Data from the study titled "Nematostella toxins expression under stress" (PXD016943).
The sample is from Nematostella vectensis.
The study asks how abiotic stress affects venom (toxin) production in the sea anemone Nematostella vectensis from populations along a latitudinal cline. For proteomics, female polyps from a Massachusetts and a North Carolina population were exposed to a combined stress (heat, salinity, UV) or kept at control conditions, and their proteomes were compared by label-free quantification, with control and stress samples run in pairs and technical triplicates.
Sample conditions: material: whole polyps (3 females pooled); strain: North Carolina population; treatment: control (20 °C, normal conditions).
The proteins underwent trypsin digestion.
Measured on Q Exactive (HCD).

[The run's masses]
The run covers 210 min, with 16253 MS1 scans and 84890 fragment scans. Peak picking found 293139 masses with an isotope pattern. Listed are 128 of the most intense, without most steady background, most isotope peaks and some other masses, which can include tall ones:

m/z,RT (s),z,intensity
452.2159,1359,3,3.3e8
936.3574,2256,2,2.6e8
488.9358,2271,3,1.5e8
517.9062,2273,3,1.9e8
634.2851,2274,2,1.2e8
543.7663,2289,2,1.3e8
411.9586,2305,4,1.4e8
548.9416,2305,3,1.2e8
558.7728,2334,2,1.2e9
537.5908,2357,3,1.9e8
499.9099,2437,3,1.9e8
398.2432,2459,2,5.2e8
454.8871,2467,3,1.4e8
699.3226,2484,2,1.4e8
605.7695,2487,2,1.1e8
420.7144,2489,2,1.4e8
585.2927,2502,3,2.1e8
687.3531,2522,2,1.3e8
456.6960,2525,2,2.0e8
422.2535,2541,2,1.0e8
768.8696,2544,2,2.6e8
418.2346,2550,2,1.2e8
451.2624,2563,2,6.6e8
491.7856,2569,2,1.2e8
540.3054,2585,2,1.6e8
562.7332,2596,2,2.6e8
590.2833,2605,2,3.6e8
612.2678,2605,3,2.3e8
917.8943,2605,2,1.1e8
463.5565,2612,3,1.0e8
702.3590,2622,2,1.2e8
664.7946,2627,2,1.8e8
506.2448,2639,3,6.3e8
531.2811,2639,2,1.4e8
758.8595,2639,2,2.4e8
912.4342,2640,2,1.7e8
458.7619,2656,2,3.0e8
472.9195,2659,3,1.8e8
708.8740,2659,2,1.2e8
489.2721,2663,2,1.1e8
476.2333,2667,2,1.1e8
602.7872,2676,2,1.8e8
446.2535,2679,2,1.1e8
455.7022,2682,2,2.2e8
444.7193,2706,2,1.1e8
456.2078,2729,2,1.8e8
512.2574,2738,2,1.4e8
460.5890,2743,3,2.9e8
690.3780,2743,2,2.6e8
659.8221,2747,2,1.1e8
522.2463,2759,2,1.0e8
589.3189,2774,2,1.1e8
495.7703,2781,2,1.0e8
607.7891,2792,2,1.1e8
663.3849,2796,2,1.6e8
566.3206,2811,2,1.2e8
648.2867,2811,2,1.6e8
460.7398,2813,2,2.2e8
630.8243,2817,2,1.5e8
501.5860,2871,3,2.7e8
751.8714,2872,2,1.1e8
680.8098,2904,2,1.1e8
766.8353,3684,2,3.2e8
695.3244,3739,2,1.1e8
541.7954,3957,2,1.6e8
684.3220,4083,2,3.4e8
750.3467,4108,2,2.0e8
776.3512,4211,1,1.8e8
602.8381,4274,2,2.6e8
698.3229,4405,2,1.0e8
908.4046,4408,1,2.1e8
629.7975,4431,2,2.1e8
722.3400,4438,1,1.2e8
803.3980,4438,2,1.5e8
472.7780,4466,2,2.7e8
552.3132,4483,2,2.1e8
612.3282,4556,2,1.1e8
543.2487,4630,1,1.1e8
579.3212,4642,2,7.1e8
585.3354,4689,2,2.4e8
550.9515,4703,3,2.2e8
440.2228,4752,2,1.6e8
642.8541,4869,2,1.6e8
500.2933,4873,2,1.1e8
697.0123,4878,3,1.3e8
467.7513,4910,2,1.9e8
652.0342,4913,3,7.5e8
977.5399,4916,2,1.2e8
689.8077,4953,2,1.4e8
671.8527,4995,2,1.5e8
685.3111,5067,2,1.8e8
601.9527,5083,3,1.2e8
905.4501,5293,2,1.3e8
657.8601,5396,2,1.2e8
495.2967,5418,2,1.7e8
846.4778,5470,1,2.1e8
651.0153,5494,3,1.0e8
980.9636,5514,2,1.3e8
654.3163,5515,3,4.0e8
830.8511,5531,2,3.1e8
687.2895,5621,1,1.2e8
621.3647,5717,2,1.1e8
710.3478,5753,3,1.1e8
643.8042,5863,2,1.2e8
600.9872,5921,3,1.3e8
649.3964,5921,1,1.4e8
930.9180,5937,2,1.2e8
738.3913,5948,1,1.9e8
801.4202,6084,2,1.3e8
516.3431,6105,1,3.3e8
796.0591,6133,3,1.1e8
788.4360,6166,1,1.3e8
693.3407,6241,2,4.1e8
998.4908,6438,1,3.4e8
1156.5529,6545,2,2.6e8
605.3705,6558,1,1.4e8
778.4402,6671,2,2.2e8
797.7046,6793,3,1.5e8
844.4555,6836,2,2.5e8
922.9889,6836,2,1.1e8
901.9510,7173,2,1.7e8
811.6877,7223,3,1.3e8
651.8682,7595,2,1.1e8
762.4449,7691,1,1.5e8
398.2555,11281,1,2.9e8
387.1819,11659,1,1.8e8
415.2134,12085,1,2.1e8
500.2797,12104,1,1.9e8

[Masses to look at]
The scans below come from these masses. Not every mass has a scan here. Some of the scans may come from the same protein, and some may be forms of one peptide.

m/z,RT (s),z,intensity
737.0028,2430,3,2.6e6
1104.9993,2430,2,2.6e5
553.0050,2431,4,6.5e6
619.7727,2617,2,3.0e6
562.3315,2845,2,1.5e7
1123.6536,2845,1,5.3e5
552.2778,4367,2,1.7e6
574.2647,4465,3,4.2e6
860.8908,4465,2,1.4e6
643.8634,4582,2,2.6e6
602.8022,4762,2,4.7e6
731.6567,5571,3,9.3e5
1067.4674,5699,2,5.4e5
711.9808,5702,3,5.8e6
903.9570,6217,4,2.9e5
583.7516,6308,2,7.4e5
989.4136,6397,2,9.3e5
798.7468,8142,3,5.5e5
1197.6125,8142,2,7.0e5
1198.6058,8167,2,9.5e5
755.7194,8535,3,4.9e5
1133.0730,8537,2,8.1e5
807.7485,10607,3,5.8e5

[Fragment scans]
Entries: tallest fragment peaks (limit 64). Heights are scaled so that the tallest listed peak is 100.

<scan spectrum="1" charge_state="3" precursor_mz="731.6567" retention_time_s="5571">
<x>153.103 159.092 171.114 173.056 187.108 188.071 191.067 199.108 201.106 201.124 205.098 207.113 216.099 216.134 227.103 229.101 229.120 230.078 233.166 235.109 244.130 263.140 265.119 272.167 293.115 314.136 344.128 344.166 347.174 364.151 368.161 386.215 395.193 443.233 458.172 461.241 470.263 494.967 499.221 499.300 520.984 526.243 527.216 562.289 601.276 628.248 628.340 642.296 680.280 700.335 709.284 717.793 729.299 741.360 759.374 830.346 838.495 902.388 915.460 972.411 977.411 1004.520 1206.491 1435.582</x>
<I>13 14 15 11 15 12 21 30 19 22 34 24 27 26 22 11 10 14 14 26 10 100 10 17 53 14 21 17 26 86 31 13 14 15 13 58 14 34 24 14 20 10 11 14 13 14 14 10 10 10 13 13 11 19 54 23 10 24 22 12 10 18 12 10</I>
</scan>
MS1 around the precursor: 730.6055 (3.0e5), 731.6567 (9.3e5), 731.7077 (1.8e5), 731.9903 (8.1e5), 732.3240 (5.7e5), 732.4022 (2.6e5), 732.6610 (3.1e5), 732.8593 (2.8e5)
Putative IDs:
  SKMPESVPMDNFTTHWNDG 0.99
Source protein: Calponin-homology (CH) domain-containing protein (NEMVEDRAFT_v1g239614, A7RNL3)
Interpreted peaks: {"y2": 191.067, "y5": 628.248, "y6": 729.299, "y7": 830.346, "y8": 977.411, "y10": 1206.491, "y12^2": 717.793, "b2": 216.134, "b3": 347.174, "b7": 759.374, "y2-H2O": 173.056, "y12-NH3^2": 709.284, "b2-NH3": 199.108, "b6-H2O": 642.296, "b7-H2O": 741.360, "int PES": 314.136, "int PMD": 344.128, "int PMDN": 458.172, "int TTHW": 526.243, "immonium W": 159.092}

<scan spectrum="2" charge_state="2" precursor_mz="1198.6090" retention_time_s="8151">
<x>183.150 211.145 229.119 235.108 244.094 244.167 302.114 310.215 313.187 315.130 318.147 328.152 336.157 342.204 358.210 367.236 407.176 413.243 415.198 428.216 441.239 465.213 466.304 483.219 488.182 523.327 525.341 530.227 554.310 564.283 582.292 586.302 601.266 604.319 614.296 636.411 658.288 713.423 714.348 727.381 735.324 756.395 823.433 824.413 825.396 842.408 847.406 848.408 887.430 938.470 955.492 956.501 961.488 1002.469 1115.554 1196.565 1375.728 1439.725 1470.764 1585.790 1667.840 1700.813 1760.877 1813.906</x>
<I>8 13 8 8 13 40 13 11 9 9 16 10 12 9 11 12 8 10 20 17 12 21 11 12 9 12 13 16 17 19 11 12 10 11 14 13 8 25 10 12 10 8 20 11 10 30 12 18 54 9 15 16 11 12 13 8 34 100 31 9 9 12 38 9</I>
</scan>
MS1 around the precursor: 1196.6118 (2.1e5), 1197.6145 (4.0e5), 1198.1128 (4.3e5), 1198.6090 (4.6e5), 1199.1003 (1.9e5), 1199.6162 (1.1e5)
Putative IDs:
  LAQDWLDIPQVLDPADM(ox)VNPK picked at isotope +2 0.90
Source protein: Calponin-homology (CH) domain-containing protein (NEMVEDRAFT_v1g239614, A7RNL3)
Interpreted peaks: {"y2": 244.167, "y3": 358.210, "y5": 604.319, "y8": 887.430, "y9": 1002.469, "y10": 1115.554, "y13": 1439.725, "y15": 1667.840, "b3": 313.187, "b4": 428.216, "b5": 614.296, "b6": 727.381, "b7": 842.408, "b8": 955.492, "y8-CH4SO": 823.433, "b8-NH3": 938.470, "b12-NH3": 1375.728, "a5": 586.302, "int AQD": 315.130, "int LDI": 342.204, "int DWL": 415.198, "int DWLD": 530.227, "b8 M+1": 956.501}

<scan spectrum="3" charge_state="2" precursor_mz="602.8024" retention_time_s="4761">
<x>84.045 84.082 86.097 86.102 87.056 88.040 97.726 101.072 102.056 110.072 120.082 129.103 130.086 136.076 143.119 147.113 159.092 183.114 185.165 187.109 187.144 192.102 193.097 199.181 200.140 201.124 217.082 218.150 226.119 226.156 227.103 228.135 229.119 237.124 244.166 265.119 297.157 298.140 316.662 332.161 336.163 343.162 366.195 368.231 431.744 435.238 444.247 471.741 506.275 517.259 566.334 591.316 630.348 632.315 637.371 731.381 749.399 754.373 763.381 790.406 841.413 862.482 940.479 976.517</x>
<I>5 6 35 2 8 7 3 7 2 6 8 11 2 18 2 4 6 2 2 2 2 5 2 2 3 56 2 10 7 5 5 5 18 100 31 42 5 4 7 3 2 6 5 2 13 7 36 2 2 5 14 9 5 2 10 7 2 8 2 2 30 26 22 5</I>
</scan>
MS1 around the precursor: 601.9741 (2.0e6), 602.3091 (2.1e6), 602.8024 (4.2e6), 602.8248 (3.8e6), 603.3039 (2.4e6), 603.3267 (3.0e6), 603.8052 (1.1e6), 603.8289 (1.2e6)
Putative IDs:
  TYVSYFPEAK 0.99
Source protein: Calponin-homology (CH) domain-containing protein (NEMVEDRAFT_v1g239614, A7RNL3)
Interpreted peaks: {"y1": 147.113, "y2": 218.150, "y4": 444.247, "y5": 591.316, "y6": 754.373, "y7": 841.413, "y8": 940.479, "b2": 265.119, "y1-H2O": 129.103, "y1-NH3": 130.086, "y2-H2O": 200.140, "y2-NH3": 201.124, "a2": 237.124, "int VS": 187.109, "int PE": 227.103, "int PEA": 298.140, "immonium E-H2O": 84.045, "immonium K-NH3": 84.082, "immonium E": 102.056, "immonium F": 120.082, "immonium Y": 136.076}

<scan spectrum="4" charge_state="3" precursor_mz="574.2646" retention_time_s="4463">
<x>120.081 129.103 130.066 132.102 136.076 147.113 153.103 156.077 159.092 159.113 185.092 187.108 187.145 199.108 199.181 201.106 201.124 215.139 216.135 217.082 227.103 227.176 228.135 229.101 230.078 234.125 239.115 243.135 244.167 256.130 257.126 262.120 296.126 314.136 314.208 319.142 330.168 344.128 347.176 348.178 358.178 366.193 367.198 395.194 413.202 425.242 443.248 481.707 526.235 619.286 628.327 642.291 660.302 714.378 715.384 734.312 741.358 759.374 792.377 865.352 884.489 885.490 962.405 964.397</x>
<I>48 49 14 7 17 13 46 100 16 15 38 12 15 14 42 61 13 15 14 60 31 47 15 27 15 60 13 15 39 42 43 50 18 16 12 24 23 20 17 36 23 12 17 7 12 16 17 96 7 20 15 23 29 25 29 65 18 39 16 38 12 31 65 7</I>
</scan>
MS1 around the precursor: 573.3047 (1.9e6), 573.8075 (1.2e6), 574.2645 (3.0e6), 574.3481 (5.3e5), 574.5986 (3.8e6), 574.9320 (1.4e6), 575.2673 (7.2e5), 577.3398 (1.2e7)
Against scan 1, this peptide measures about 472.18 Da lighter. Recurring here: scan 1's b2, b3 and b7. Moved by the same mass, divided by the ion's charge: that scan's y5 to 156.077 (y1 here), y6 to 257.126 (y2 here), y7 to 358.178 (y3 here), y10 to 734.312 (y6 here), y12^2 to 481.707 (y8^2 here).
Putative IDs:
  SKMPESVPMDNFTTH 0.99
Source protein: Calponin-homology (CH) domain-containing protein (NEMVEDRAFT_v1g239614, A7RNL3)
Interpreted peaks: {"y1": 156.077, "y2": 257.126, "y3": 358.178, "y5": 619.286, "y6": 734.312, "y7": 865.352, "y8": 962.405, "y8^2": 481.707, "b2": 216.135, "b3": 347.176, "b6": 660.302, "b7": 759.374, "y2-H2O": 239.115, "b2-NH3": 199.108, "b6-H2O": 642.291, "b7-H2O": 741.358, "int PES-H2O": 296.126, "int PES": 314.136, "int PMD": 344.128, "int PESV": 413.202, "immonium F": 120.081}

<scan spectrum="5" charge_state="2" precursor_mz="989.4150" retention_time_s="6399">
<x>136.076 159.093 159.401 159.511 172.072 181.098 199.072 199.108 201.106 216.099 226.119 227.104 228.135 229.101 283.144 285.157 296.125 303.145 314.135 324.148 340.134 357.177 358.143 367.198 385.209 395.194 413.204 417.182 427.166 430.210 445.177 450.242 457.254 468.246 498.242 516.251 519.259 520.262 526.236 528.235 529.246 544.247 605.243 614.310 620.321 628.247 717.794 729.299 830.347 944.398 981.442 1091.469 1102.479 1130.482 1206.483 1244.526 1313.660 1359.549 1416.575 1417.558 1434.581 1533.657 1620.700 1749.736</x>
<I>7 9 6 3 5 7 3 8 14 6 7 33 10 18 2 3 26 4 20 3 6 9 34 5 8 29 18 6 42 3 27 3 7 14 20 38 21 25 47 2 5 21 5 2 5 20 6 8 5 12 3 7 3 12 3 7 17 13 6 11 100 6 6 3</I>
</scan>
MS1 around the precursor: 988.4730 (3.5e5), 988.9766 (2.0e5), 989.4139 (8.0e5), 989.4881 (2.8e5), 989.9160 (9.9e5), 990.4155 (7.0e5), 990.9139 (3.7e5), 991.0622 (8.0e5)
Relative to scan 1, this peptide measures about 215.13 Da lighter. The peaks in common include that scan's y5, y6, y7, y10 and y12^2. Moved by the same mass: that scan's b7 to 544.247 (b5 here).
Putative IDs:
  MPESVPMDNFTTHWNDG 0.99
Source protein: Calponin-homology (CH) domain-containing protein (NEMVEDRAFT_v1g239614, A7RNL3)
Interpreted peaks: {"y5": 628.247, "y6": 729.299, "y7": 830.347, "y9": 1091.469, "y10": 1206.483, "y12": 1434.581, "y12^2": 717.794, "y13": 1533.657, "y14": 1620.700, "y15": 1749.736, "b2": 229.101, "b3": 358.143, "b4": 445.177, "b5": 544.247, "y12-H2O": 1416.575, "y12-NH3": 1417.558, "b3-H2O": 340.134, "b4-H2O": 427.166, "b5-H2O": 526.236, "b10-H2O": 1130.482, "a2": 201.106, "a4": 417.182, "a5": 516.251, "int PE-CO": 199.108, "int PE": 227.104, "int PES-H2O": 296.125, "int PES": 314.135, "int HW": 324.148, "int PESV": 413.204, "int PMDNF": 605.243, "immonium W": 159.093}

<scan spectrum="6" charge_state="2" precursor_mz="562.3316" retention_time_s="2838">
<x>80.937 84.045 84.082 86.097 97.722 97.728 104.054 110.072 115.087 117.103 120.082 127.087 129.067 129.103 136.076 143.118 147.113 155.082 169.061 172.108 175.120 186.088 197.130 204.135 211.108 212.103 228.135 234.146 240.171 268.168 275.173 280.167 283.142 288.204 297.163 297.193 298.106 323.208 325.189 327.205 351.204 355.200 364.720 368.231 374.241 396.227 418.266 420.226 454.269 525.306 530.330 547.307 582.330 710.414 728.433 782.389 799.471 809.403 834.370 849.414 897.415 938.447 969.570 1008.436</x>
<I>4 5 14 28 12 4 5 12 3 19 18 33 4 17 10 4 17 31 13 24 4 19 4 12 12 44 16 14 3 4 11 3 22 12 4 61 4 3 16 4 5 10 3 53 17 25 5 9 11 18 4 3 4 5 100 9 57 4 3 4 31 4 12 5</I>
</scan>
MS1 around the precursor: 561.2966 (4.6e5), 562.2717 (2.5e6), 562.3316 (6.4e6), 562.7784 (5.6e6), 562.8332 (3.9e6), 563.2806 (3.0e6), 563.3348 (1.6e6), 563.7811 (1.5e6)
Putative IDs:
  GPGLAPTGVVAGK 0.99
Source protein: Calponin-homology (CH) domain-containing protein (NEMVEDRAFT_v1g239614, A7RNL3)
Interpreted peaks: {"y1": 147.113, "y2": 204.135, "y3": 275.173, "y4": 374.241, "y6": 530.330, "y8": 728.433, "y8^2": 364.720, "y9": 799.471, "y11": 969.570, "b2": 155.082, "b3": 212.103, "b4": 325.189, "b5": 396.227, "y1-H2O": 129.103, "y12-NH3^2": 525.306, "a2": 127.087, "a4": 297.193, "a5": 368.231, "int AG": 129.067, "int VAG": 228.135, "int PGL": 268.168, "int GVVA": 327.205, "int PTGV": 355.200, "int PTGVV": 454.269, "immonium K-NH3": 84.082, "immonium L/I": 86.097}

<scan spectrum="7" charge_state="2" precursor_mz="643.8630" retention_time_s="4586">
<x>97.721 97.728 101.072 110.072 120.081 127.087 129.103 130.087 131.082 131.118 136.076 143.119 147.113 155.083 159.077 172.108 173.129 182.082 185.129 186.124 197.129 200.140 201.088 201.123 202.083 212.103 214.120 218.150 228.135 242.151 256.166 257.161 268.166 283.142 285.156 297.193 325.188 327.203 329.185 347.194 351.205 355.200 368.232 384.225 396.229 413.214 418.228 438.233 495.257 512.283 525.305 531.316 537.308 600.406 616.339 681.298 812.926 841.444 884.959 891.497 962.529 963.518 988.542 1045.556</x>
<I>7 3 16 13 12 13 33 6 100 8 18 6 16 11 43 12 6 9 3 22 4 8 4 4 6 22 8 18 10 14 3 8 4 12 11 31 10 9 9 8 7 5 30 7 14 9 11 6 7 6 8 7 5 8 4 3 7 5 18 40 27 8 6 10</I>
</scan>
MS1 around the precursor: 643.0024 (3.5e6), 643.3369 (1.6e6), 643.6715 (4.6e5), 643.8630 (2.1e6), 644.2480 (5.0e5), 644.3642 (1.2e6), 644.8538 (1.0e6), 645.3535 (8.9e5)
Relative to scan 6, this peptide measures about 163.06 Da heavier. Recurring here: scan 6's b2, b3, b4 and b5. Shifted by that mass: scan 6's y3 to 438.233 (y4 here), y4 to 537.308 (y5 here), y8 to 891.497 (y9 here), y9 to 962.529 (y10 here).
Putative IDs:
  GPGLAPTGVVAGKY 0.99
Source protein: Calponin-homology (CH) domain-containing protein (NEMVEDRAFT_v1g239614, A7RNL3)
Interpreted peaks: {"y1": 182.082, "y4": 438.233, "y5": 537.308, "y7^2": 347.194, "y9": 891.497, "y10": 962.529, "b2": 155.083, "b3": 212.103, "b4": 325.188, "b5": 396.229, "a2": 127.087, "a4": 297.193, "a5": 368.232, "int VAG": 228.135, "int GLA": 242.151, "int GVV": 256.166, "int AGK": 257.161, "int PGL": 268.166, "int GVVA": 327.203, "int PTGV": 355.200, "int PTGVVA": 525.305, "immonium Y": 136.076}

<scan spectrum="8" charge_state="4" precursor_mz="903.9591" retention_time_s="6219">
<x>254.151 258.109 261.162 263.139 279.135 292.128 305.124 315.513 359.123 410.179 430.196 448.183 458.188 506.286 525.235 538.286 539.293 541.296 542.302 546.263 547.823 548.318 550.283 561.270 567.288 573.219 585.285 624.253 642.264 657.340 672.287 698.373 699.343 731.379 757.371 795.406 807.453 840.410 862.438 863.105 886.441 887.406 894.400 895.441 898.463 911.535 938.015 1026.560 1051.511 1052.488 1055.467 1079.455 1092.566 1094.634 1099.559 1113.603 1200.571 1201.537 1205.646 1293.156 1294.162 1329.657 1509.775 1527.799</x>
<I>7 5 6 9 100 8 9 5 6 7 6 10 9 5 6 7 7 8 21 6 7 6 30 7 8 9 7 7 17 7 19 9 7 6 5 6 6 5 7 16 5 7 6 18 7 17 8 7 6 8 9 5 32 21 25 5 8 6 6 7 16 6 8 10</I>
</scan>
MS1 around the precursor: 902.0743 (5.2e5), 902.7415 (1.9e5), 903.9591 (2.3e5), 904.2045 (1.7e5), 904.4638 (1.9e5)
Putative IDs:
  GGEDVDVIIEPQDNQEFLVEYQPVNTGKHTIK picked at isotope +1 0.60
  something unlisted 0.40
Source protein: Calponin-homology (CH) domain-containing protein (NEMVEDRAFT_v1g239614, A7RNL3), if the peptide is right
Interpreted peaks: {"y10": 1094.634, "y10^2": 547.823, "y22^2": 1293.156, "y22^3": 862.438, "b4": 359.123, "b5": 458.188, "b6": 573.219, "b7": 672.287, "b9": 898.463, "a5": 430.196}

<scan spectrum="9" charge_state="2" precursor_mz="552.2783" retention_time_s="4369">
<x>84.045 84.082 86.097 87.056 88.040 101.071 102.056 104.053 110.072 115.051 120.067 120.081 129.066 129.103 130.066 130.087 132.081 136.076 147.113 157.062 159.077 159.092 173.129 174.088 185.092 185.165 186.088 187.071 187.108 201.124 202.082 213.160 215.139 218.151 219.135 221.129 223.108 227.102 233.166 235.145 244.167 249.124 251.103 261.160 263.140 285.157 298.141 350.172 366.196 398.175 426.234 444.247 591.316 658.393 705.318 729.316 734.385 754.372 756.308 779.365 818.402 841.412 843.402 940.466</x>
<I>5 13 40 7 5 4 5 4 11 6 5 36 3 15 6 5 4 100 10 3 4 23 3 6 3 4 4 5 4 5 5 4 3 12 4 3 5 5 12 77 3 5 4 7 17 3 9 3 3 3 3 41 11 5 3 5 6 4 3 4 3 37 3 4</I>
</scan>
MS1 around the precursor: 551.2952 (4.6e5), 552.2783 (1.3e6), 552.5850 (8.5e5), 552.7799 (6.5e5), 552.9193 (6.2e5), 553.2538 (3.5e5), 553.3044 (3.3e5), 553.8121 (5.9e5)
Against scan 3, this peptide measures about 101.05 Da lighter. Shared peaks include scan 3's y1, y2, y4, y5, y6 and y7.
Putative IDs:
  YVSYFPEAK 0.99
Source protein: Calponin-homology (CH) domain-containing protein (NEMVEDRAFT_v1g239614, A7RNL3)
Interpreted peaks: {"y1": 147.113, "y2": 218.151, "y4": 444.247, "y5": 591.316, "y6": 754.372, "y7": 841.412, "b2": 263.140, "b3": 350.172, "y1-H2O": 129.103, "y1-NH3": 130.087, "y2-NH3": 201.124, "y4-H2O": 426.234, "a2": 235.145, "int VS": 187.108, "int SY-CO": 223.108, "int PE": 227.102, "int SY": 251.103, "int PEA": 298.141, "int SYF": 398.175, "immonium E-H2O": 84.045, "immonium K-NH3": 84.082, "immonium E": 102.056, "immonium F": 120.081, "immonium Y": 136.076}

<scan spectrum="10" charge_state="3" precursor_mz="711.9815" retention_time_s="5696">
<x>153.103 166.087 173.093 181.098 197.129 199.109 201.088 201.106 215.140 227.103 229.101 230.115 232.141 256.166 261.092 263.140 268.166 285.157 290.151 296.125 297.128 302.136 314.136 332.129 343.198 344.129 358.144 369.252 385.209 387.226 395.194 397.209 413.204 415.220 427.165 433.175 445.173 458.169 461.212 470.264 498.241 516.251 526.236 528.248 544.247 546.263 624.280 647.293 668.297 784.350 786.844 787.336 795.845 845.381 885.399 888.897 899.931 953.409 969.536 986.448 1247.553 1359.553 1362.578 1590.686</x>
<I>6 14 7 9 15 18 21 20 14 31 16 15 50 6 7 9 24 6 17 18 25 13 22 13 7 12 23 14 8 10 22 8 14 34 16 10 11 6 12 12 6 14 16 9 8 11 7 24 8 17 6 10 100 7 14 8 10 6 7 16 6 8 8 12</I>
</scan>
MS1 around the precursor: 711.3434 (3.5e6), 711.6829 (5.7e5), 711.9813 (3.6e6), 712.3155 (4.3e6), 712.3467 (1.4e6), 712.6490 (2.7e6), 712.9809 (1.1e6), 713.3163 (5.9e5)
Relative to scan 5, this peptide measures about 156.11 Da heavier. The peaks in common include that scan's b2, b3, b4 and b5. Moved by the same mass: that scan's y5 to 784.350 (y6 here), y6 to 885.399 (y7 here), y7 to 986.448 (y8 here), y9 to 1247.553 (y10 here), y10 to 1362.578 (y11 here).
Putative IDs:
  MPESVPMDNFTTHWNDGR 0.99
Source protein: Calponin-homology (CH) domain-containing protein (NEMVEDRAFT_v1g239614, A7RNL3)
Interpreted peaks: {"y2": 232.141, "y4": 461.212, "y5": 647.293, "y6": 784.350, "y7": 885.399, "y8": 986.448, "y10": 1247.553, "y10^2": 624.280, "y11": 1362.578, "y13": 1590.686, "y13^2": 795.845, "y14^2": 845.381, "y15^2": 888.897, "y16^2": 953.409, "y17^3": 668.297, "b2": 229.101, "b3": 358.144, "b4": 445.173, "b5": 544.247, "y13-H2O^2": 786.844, "y13-NH3^2": 787.336, "b4-H2O": 427.165, "b5-H2O": 526.236, "a2": 201.106, "a5": 516.251, "int VP": 197.129, "int PE-CO": 199.109, "int PE": 227.103, "int PES-H2O": 296.125, "int PES": 314.136, "int PMD": 344.129, "int PESV": 413.204, "int PMDN": 458.169}

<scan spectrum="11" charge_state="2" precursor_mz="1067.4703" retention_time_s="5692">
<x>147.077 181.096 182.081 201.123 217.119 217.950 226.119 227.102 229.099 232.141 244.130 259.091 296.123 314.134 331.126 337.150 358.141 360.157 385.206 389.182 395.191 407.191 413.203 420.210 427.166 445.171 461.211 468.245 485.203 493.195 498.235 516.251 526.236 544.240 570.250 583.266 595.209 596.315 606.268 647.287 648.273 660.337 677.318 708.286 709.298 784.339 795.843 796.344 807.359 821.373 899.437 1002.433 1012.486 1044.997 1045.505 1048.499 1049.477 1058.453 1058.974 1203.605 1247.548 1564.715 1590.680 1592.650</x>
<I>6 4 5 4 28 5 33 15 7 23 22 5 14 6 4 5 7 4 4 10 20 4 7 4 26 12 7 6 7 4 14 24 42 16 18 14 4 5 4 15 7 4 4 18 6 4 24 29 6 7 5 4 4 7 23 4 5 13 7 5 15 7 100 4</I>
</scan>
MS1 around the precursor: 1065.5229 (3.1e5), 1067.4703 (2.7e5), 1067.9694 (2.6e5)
The same neutral mass as scan 10, at another charge and at about the same time. The peaks in common include that scan's b5, y2, y4, y5, y6, y10, y13 and y13^2.
Putative IDs:
  MPESVPMDNFTTHWNDGR 0.99
Source protein: Calponin-homology (CH) domain-containing protein (NEMVEDRAFT_v1g239614, A7RNL3)
Interpreted peaks: {"y2": 232.141, "y4": 461.211, "y5": 647.287, "y6": 784.339, "y10": 1247.548, "y13": 1590.680, "y13^2": 795.843, "b2": 229.099, "b3": 358.141, "b4": 445.171, "b5": 544.240, "b4-H2O": 427.166, "b5-H2O": 526.236, "precursor-H2O^2": 1058.453, "int PE": 227.102, "int PES-H2O": 296.123, "int PES": 314.134, "int PESV": 413.203, "y13^2 M+1": 796.344}

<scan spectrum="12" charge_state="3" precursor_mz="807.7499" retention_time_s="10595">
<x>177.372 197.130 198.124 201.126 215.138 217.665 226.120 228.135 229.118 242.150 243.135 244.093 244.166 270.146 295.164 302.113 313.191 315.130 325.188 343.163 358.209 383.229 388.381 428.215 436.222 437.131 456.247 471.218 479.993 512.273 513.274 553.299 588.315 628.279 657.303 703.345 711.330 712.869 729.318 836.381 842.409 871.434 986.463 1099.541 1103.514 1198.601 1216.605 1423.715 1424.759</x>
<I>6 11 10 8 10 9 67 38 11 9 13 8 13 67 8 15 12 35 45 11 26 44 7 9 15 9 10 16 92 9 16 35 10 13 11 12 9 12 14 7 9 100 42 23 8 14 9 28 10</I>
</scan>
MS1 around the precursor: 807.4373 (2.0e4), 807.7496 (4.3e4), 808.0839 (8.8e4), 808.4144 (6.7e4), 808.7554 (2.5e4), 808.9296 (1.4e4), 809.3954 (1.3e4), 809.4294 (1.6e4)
Putative IDs:
  (carb)-LAQDWLDIPQVLDPADMVNPK 0.80
  something unlisted 0.20
Source protein: Calponin-homology (CH) domain-containing protein (NEMVEDRAFT_v1g239614, A7RNL3), if the peptide is right
Interpreted peaks: {"y2": 244.166, "y3": 358.209, "y5": 588.315, "y6": 703.345, "y8": 871.434, "y8^2": 436.222, "y9": 986.463, "y10": 1099.541, "y11": 1198.601, "y13": 1423.715, "b2": 228.135, "b4": 471.218, "b5": 657.303, "int AQD": 315.130, "int PQV": 325.188, "int QVLD": 456.247, "int PQVLD": 553.299, "int PADMVN": 628.279}

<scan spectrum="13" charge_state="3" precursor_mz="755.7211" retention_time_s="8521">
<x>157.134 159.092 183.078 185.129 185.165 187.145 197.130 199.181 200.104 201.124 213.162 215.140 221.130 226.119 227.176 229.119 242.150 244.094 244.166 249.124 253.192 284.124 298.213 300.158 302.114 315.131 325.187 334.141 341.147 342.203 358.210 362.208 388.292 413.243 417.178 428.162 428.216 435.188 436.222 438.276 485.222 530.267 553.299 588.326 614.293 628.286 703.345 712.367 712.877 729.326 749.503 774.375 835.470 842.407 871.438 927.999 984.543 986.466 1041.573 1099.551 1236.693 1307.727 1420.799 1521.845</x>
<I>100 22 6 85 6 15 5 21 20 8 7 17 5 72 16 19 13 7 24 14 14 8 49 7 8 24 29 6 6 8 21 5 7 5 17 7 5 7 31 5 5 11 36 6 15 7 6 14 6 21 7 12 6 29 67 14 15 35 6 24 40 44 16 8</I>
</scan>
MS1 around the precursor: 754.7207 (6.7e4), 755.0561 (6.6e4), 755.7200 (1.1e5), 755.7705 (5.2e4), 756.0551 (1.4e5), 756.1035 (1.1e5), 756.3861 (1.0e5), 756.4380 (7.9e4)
Putative IDs:
  AQDWLDIPQVLDPADMVNPK 0.99
Source protein: Calponin-homology (CH) domain-containing protein (NEMVEDRAFT_v1g239614, A7RNL3)
Interpreted peaks: {"y2": 244.166, "y3": 358.210, "y6": 703.345, "y8": 871.438, "y8^2": 436.222, "y9": 986.466, "y10": 1099.551, "y13^2": 712.367, "b2": 200.104, "b3": 315.131, "b5": 614.293, "b6": 729.326, "b7": 842.407, "y9-NH3^2": 485.222, "b2-NH3": 183.078, "int DPA": 284.124, "int PQV": 325.187, "int LDI": 342.203, "int ADMV": 417.178, "int IPQV": 438.276, "int PQVLD": 553.299, "immonium W": 159.092}

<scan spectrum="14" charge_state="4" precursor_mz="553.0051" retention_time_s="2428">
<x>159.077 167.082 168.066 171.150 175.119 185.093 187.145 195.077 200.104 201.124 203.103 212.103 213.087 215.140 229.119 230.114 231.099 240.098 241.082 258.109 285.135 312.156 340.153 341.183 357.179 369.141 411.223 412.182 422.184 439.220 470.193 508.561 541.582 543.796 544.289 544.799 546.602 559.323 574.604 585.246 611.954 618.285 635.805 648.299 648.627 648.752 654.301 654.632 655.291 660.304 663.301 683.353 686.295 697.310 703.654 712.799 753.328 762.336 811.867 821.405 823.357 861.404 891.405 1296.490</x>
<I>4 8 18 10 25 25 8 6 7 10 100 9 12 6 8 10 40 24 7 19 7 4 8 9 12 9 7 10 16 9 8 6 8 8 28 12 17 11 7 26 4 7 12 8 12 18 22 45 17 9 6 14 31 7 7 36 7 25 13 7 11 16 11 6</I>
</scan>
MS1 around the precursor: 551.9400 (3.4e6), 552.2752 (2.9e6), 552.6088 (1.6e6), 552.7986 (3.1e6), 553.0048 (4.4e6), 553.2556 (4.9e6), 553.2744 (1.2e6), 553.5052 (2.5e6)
Putative IDs:
  TEQEVVVKDNEDHTYSC(cam)R 0.99
Source protein: Calponin-homology (CH) domain-containing protein (NEMVEDRAFT_v1g239614, A7RNL3)
Interpreted peaks: {"y1": 175.119, "y3": 422.184, "y4": 585.246, "y5": 686.295, "y6": 823.357, "y6^2": 412.182, "y10": 1296.490, "y10^2": 648.752, "y11^2": 712.799, "y12^2": 762.336, "y13^2": 811.867, "y13^3": 541.582, "y14^2": 861.404, "y14^3": 574.604, "y16^3": 660.304, "b2": 231.099, "y12-H2O^2": 753.328, "b2-H2O": 213.087, "b4-H2O": 470.193, "a2": 203.103, "int EV-CO": 201.124, "int EV": 229.119, "int EQ-CO": 230.114, "int EQ-H2O": 240.098, "int EQ": 258.109, "int QEV": 357.179}

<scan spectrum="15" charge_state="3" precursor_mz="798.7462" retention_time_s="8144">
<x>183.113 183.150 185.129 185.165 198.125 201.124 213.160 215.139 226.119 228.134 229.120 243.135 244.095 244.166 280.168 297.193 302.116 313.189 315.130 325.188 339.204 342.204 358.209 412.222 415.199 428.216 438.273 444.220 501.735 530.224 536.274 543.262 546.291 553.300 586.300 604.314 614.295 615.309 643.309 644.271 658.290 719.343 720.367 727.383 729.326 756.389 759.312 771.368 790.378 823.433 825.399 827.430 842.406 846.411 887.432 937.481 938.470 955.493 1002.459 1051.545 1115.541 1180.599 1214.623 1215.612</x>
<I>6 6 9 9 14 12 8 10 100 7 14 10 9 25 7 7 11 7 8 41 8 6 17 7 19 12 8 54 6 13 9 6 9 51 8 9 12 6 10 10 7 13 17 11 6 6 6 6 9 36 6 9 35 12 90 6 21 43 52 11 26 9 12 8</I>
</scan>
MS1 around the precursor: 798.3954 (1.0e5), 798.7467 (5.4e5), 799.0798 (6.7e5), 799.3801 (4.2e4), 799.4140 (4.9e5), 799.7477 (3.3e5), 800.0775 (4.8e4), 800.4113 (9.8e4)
Compared with scan 13, the neutral mass is about 129.08 Da heavier. Recurring here: scan 13's y2 and y3. Moved by the same mass: that scan's y9 to 1115.541 (y10 here).
Putative IDs:
  LAQDWLDIPQVLDPADM(ox)VNPK 0.99
Source protein: Calponin-homology (CH) domain-containing protein (NEMVEDRAFT_v1g239614, A7RNL3)
Interpreted peaks: {"y2": 244.166, "y3": 358.209, "y5": 604.314, "y6": 719.343, "y7": 790.378, "y8": 887.432, "y8^2": 444.220, "y9": 1002.459, "y9^2": 501.735, "y10": 1115.541, "y11": 1214.623, "y13^2": 720.367, "b2": 185.129, "b3": 313.189, "b4": 428.216, "b5": 614.295, "b6": 727.383, "b7": 842.406, "b8": 955.493, "b10": 1180.599, "y8-CH4SO": 823.433, "y8-CH4SO^2": 412.222, "y10-CH4SO": 1051.545, "b8-H2O": 937.481, "b8-NH3": 938.470, "a5": 586.300, "int VL-CO": 185.165, "int PQ-CO": 198.125, "int LD-CO": 201.124, "int VL": 213.160, "int PQ": 226.119, "int QV": 228.134, "int LD": 229.120, "int QD": 244.095, "int DW": 302.116, "int AQD": 315.130, "int PQV": 325.188, "int IPQ": 339.204, "int LDI": 342.204, "int DWL": 415.199, "int IPQV": 438.273, "int DWLD": 530.224, "int QDWL": 543.262, "int PQVLD": 553.300, "int PADM(ox)VN": 644.271}

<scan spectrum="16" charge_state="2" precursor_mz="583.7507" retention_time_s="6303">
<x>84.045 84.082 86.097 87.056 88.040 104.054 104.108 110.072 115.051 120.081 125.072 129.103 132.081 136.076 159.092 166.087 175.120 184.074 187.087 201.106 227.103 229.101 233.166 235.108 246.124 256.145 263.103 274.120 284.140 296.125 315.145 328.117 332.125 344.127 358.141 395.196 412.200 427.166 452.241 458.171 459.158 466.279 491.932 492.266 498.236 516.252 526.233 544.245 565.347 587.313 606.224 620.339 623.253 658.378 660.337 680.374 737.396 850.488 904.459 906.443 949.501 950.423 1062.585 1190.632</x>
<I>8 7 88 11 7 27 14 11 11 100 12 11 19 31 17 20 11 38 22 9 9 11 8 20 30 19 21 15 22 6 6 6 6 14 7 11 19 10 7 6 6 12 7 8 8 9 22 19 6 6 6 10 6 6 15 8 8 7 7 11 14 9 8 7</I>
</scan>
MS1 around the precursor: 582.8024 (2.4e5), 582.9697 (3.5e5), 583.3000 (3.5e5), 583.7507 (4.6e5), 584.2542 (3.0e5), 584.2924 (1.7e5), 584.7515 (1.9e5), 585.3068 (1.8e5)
Against scan 5, the neutral mass is about 811.33 Da lighter. Recurring here: that scan's b2, b3 and b5. Shifted by that mass: scan 5's y12 to 623.253 (y5 here).
Putative IDs:
  MPESVPMDNF 0.65
  something unlisted 0.35
Source protein: Calponin-homology (CH) domain-containing protein (NEMVEDRAFT_v1g239614, A7RNL3), if the peptide is right
Interpreted peaks: {"y1": 166.087, "y5": 623.253, "b2": 229.101, "b3": 358.141, "b5": 544.245, "y2-NH3": 263.103, "y5-NH3": 606.224, "b4-H2O": 427.166, "b5-H2O": 526.233, "a2": 201.106, "a5": 516.252, "int PMD": 344.127, "int PMDN": 458.171, "immonium E-H2O": 84.045, "immonium N": 87.056, "immonium D": 88.040, "immonium M": 104.054, "immonium F": 120.081}

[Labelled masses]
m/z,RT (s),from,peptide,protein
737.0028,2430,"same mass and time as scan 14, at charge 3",TEQEVVVKDNEDHTYSC(cam)R,Calponin-homology (CH) domain-containing protein (A7RNL3)
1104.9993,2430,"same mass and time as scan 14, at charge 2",TEQEVVVKDNEDHTYSC(cam)R,Calponin-homology (CH) domain-containing protein (A7RNL3)
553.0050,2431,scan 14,TEQEVVVKDNEDHTYSC(cam)R,Calponin-homology (CH) domain-containing protein (A7RNL3)
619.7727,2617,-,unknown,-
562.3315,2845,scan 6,GPGLAPTGVVAGK,Calponin-homology (CH) domain-containing protein (A7RNL3)
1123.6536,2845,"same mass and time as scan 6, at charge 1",GPGLAPTGVVAGK,Calponin-homology (CH) domain-containing protein (A7RNL3)
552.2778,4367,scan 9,YVSYFPEAK,Calponin-homology (CH) domain-containing protein (A7RNL3)
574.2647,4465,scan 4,SKMPESVPMDNFTTH,Calponin-homology (CH) domain-containing protein (A7RNL3)
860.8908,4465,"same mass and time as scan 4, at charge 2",SKMPESVPMDNFTTH,Calponin-homology (CH) domain-containing protein (A7RNL3)
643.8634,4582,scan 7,GPGLAPTGVVAGKY,Calponin-homology (CH) domain-containing protein (A7RNL3)
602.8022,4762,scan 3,TYVSYFPEAK,Calponin-homology (CH) domain-containing protein (A7RNL3)
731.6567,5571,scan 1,SKMPESVPMDNFTTHWNDG,Calponin-homology (CH) domain-containing protein (A7RNL3)
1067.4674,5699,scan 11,MPESVPMDNFTTHWNDGR,Calponin-homology (CH) domain-containing protein (A7RNL3)
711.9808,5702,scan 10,MPESVPMDNFTTHWNDGR,Calponin-homology (CH) domain-containing protein (A7RNL3)
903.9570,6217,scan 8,GGEDVDVIIEPQDNQEFLVEYQPVNTGKHTIK picked at isotope +1 (uncertain),"Calponin-homology (CH) domain-containing protein (A7RNL3), if the peptide is right"
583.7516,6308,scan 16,MPESVPMDNF (uncertain),"Calponin-homology (CH) domain-containing protein (A7RNL3), if the peptide is right"
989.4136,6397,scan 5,MPESVPMDNFTTHWNDG,Calponin-homology (CH) domain-containing protein (A7RNL3)
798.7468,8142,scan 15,LAQDWLDIPQVLDPADM(ox)VNPK,Calponin-homology (CH) domain-containing protein (A7RNL3)
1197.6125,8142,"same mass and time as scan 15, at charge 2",LAQDWLDIPQVLDPADM(ox)VNPK,Calponin-homology (CH) domain-containing protein (A7RNL3)
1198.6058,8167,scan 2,LAQDWLDIPQVLDPADM(ox)VNPK picked at isotope +2,Calponin-homology (CH) domain-containing protein (A7RNL3)
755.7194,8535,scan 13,AQDWLDIPQVLDPADMVNPK,Calponin-homology (CH) domain-containing protein (A7RNL3)
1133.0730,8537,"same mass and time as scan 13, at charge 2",AQDWLDIPQVLDPADMVNPK,Calponin-homology (CH) domain-containing protein (A7RNL3)
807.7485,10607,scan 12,(carb)-LAQDWLDIPQVLDPADMVNPK (uncertain),"Calponin-homology (CH) domain-containing protein (A7RNL3), if the peptide is right"

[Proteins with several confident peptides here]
- Scans 1, 2, 3, 4, 5, 6, 7, 9, 10, 11, 13, 14 and 15: 11 peptides of Calponin-homology (CH) domain-containing protein (NEMVEDRAFT_v1g239614, A7RNL3). These scans cover residues 498-517, 552-572, 580-589, 648-665 and 815-828 of its 3367 residues. Scans 8, 12 and 16 may belong here too.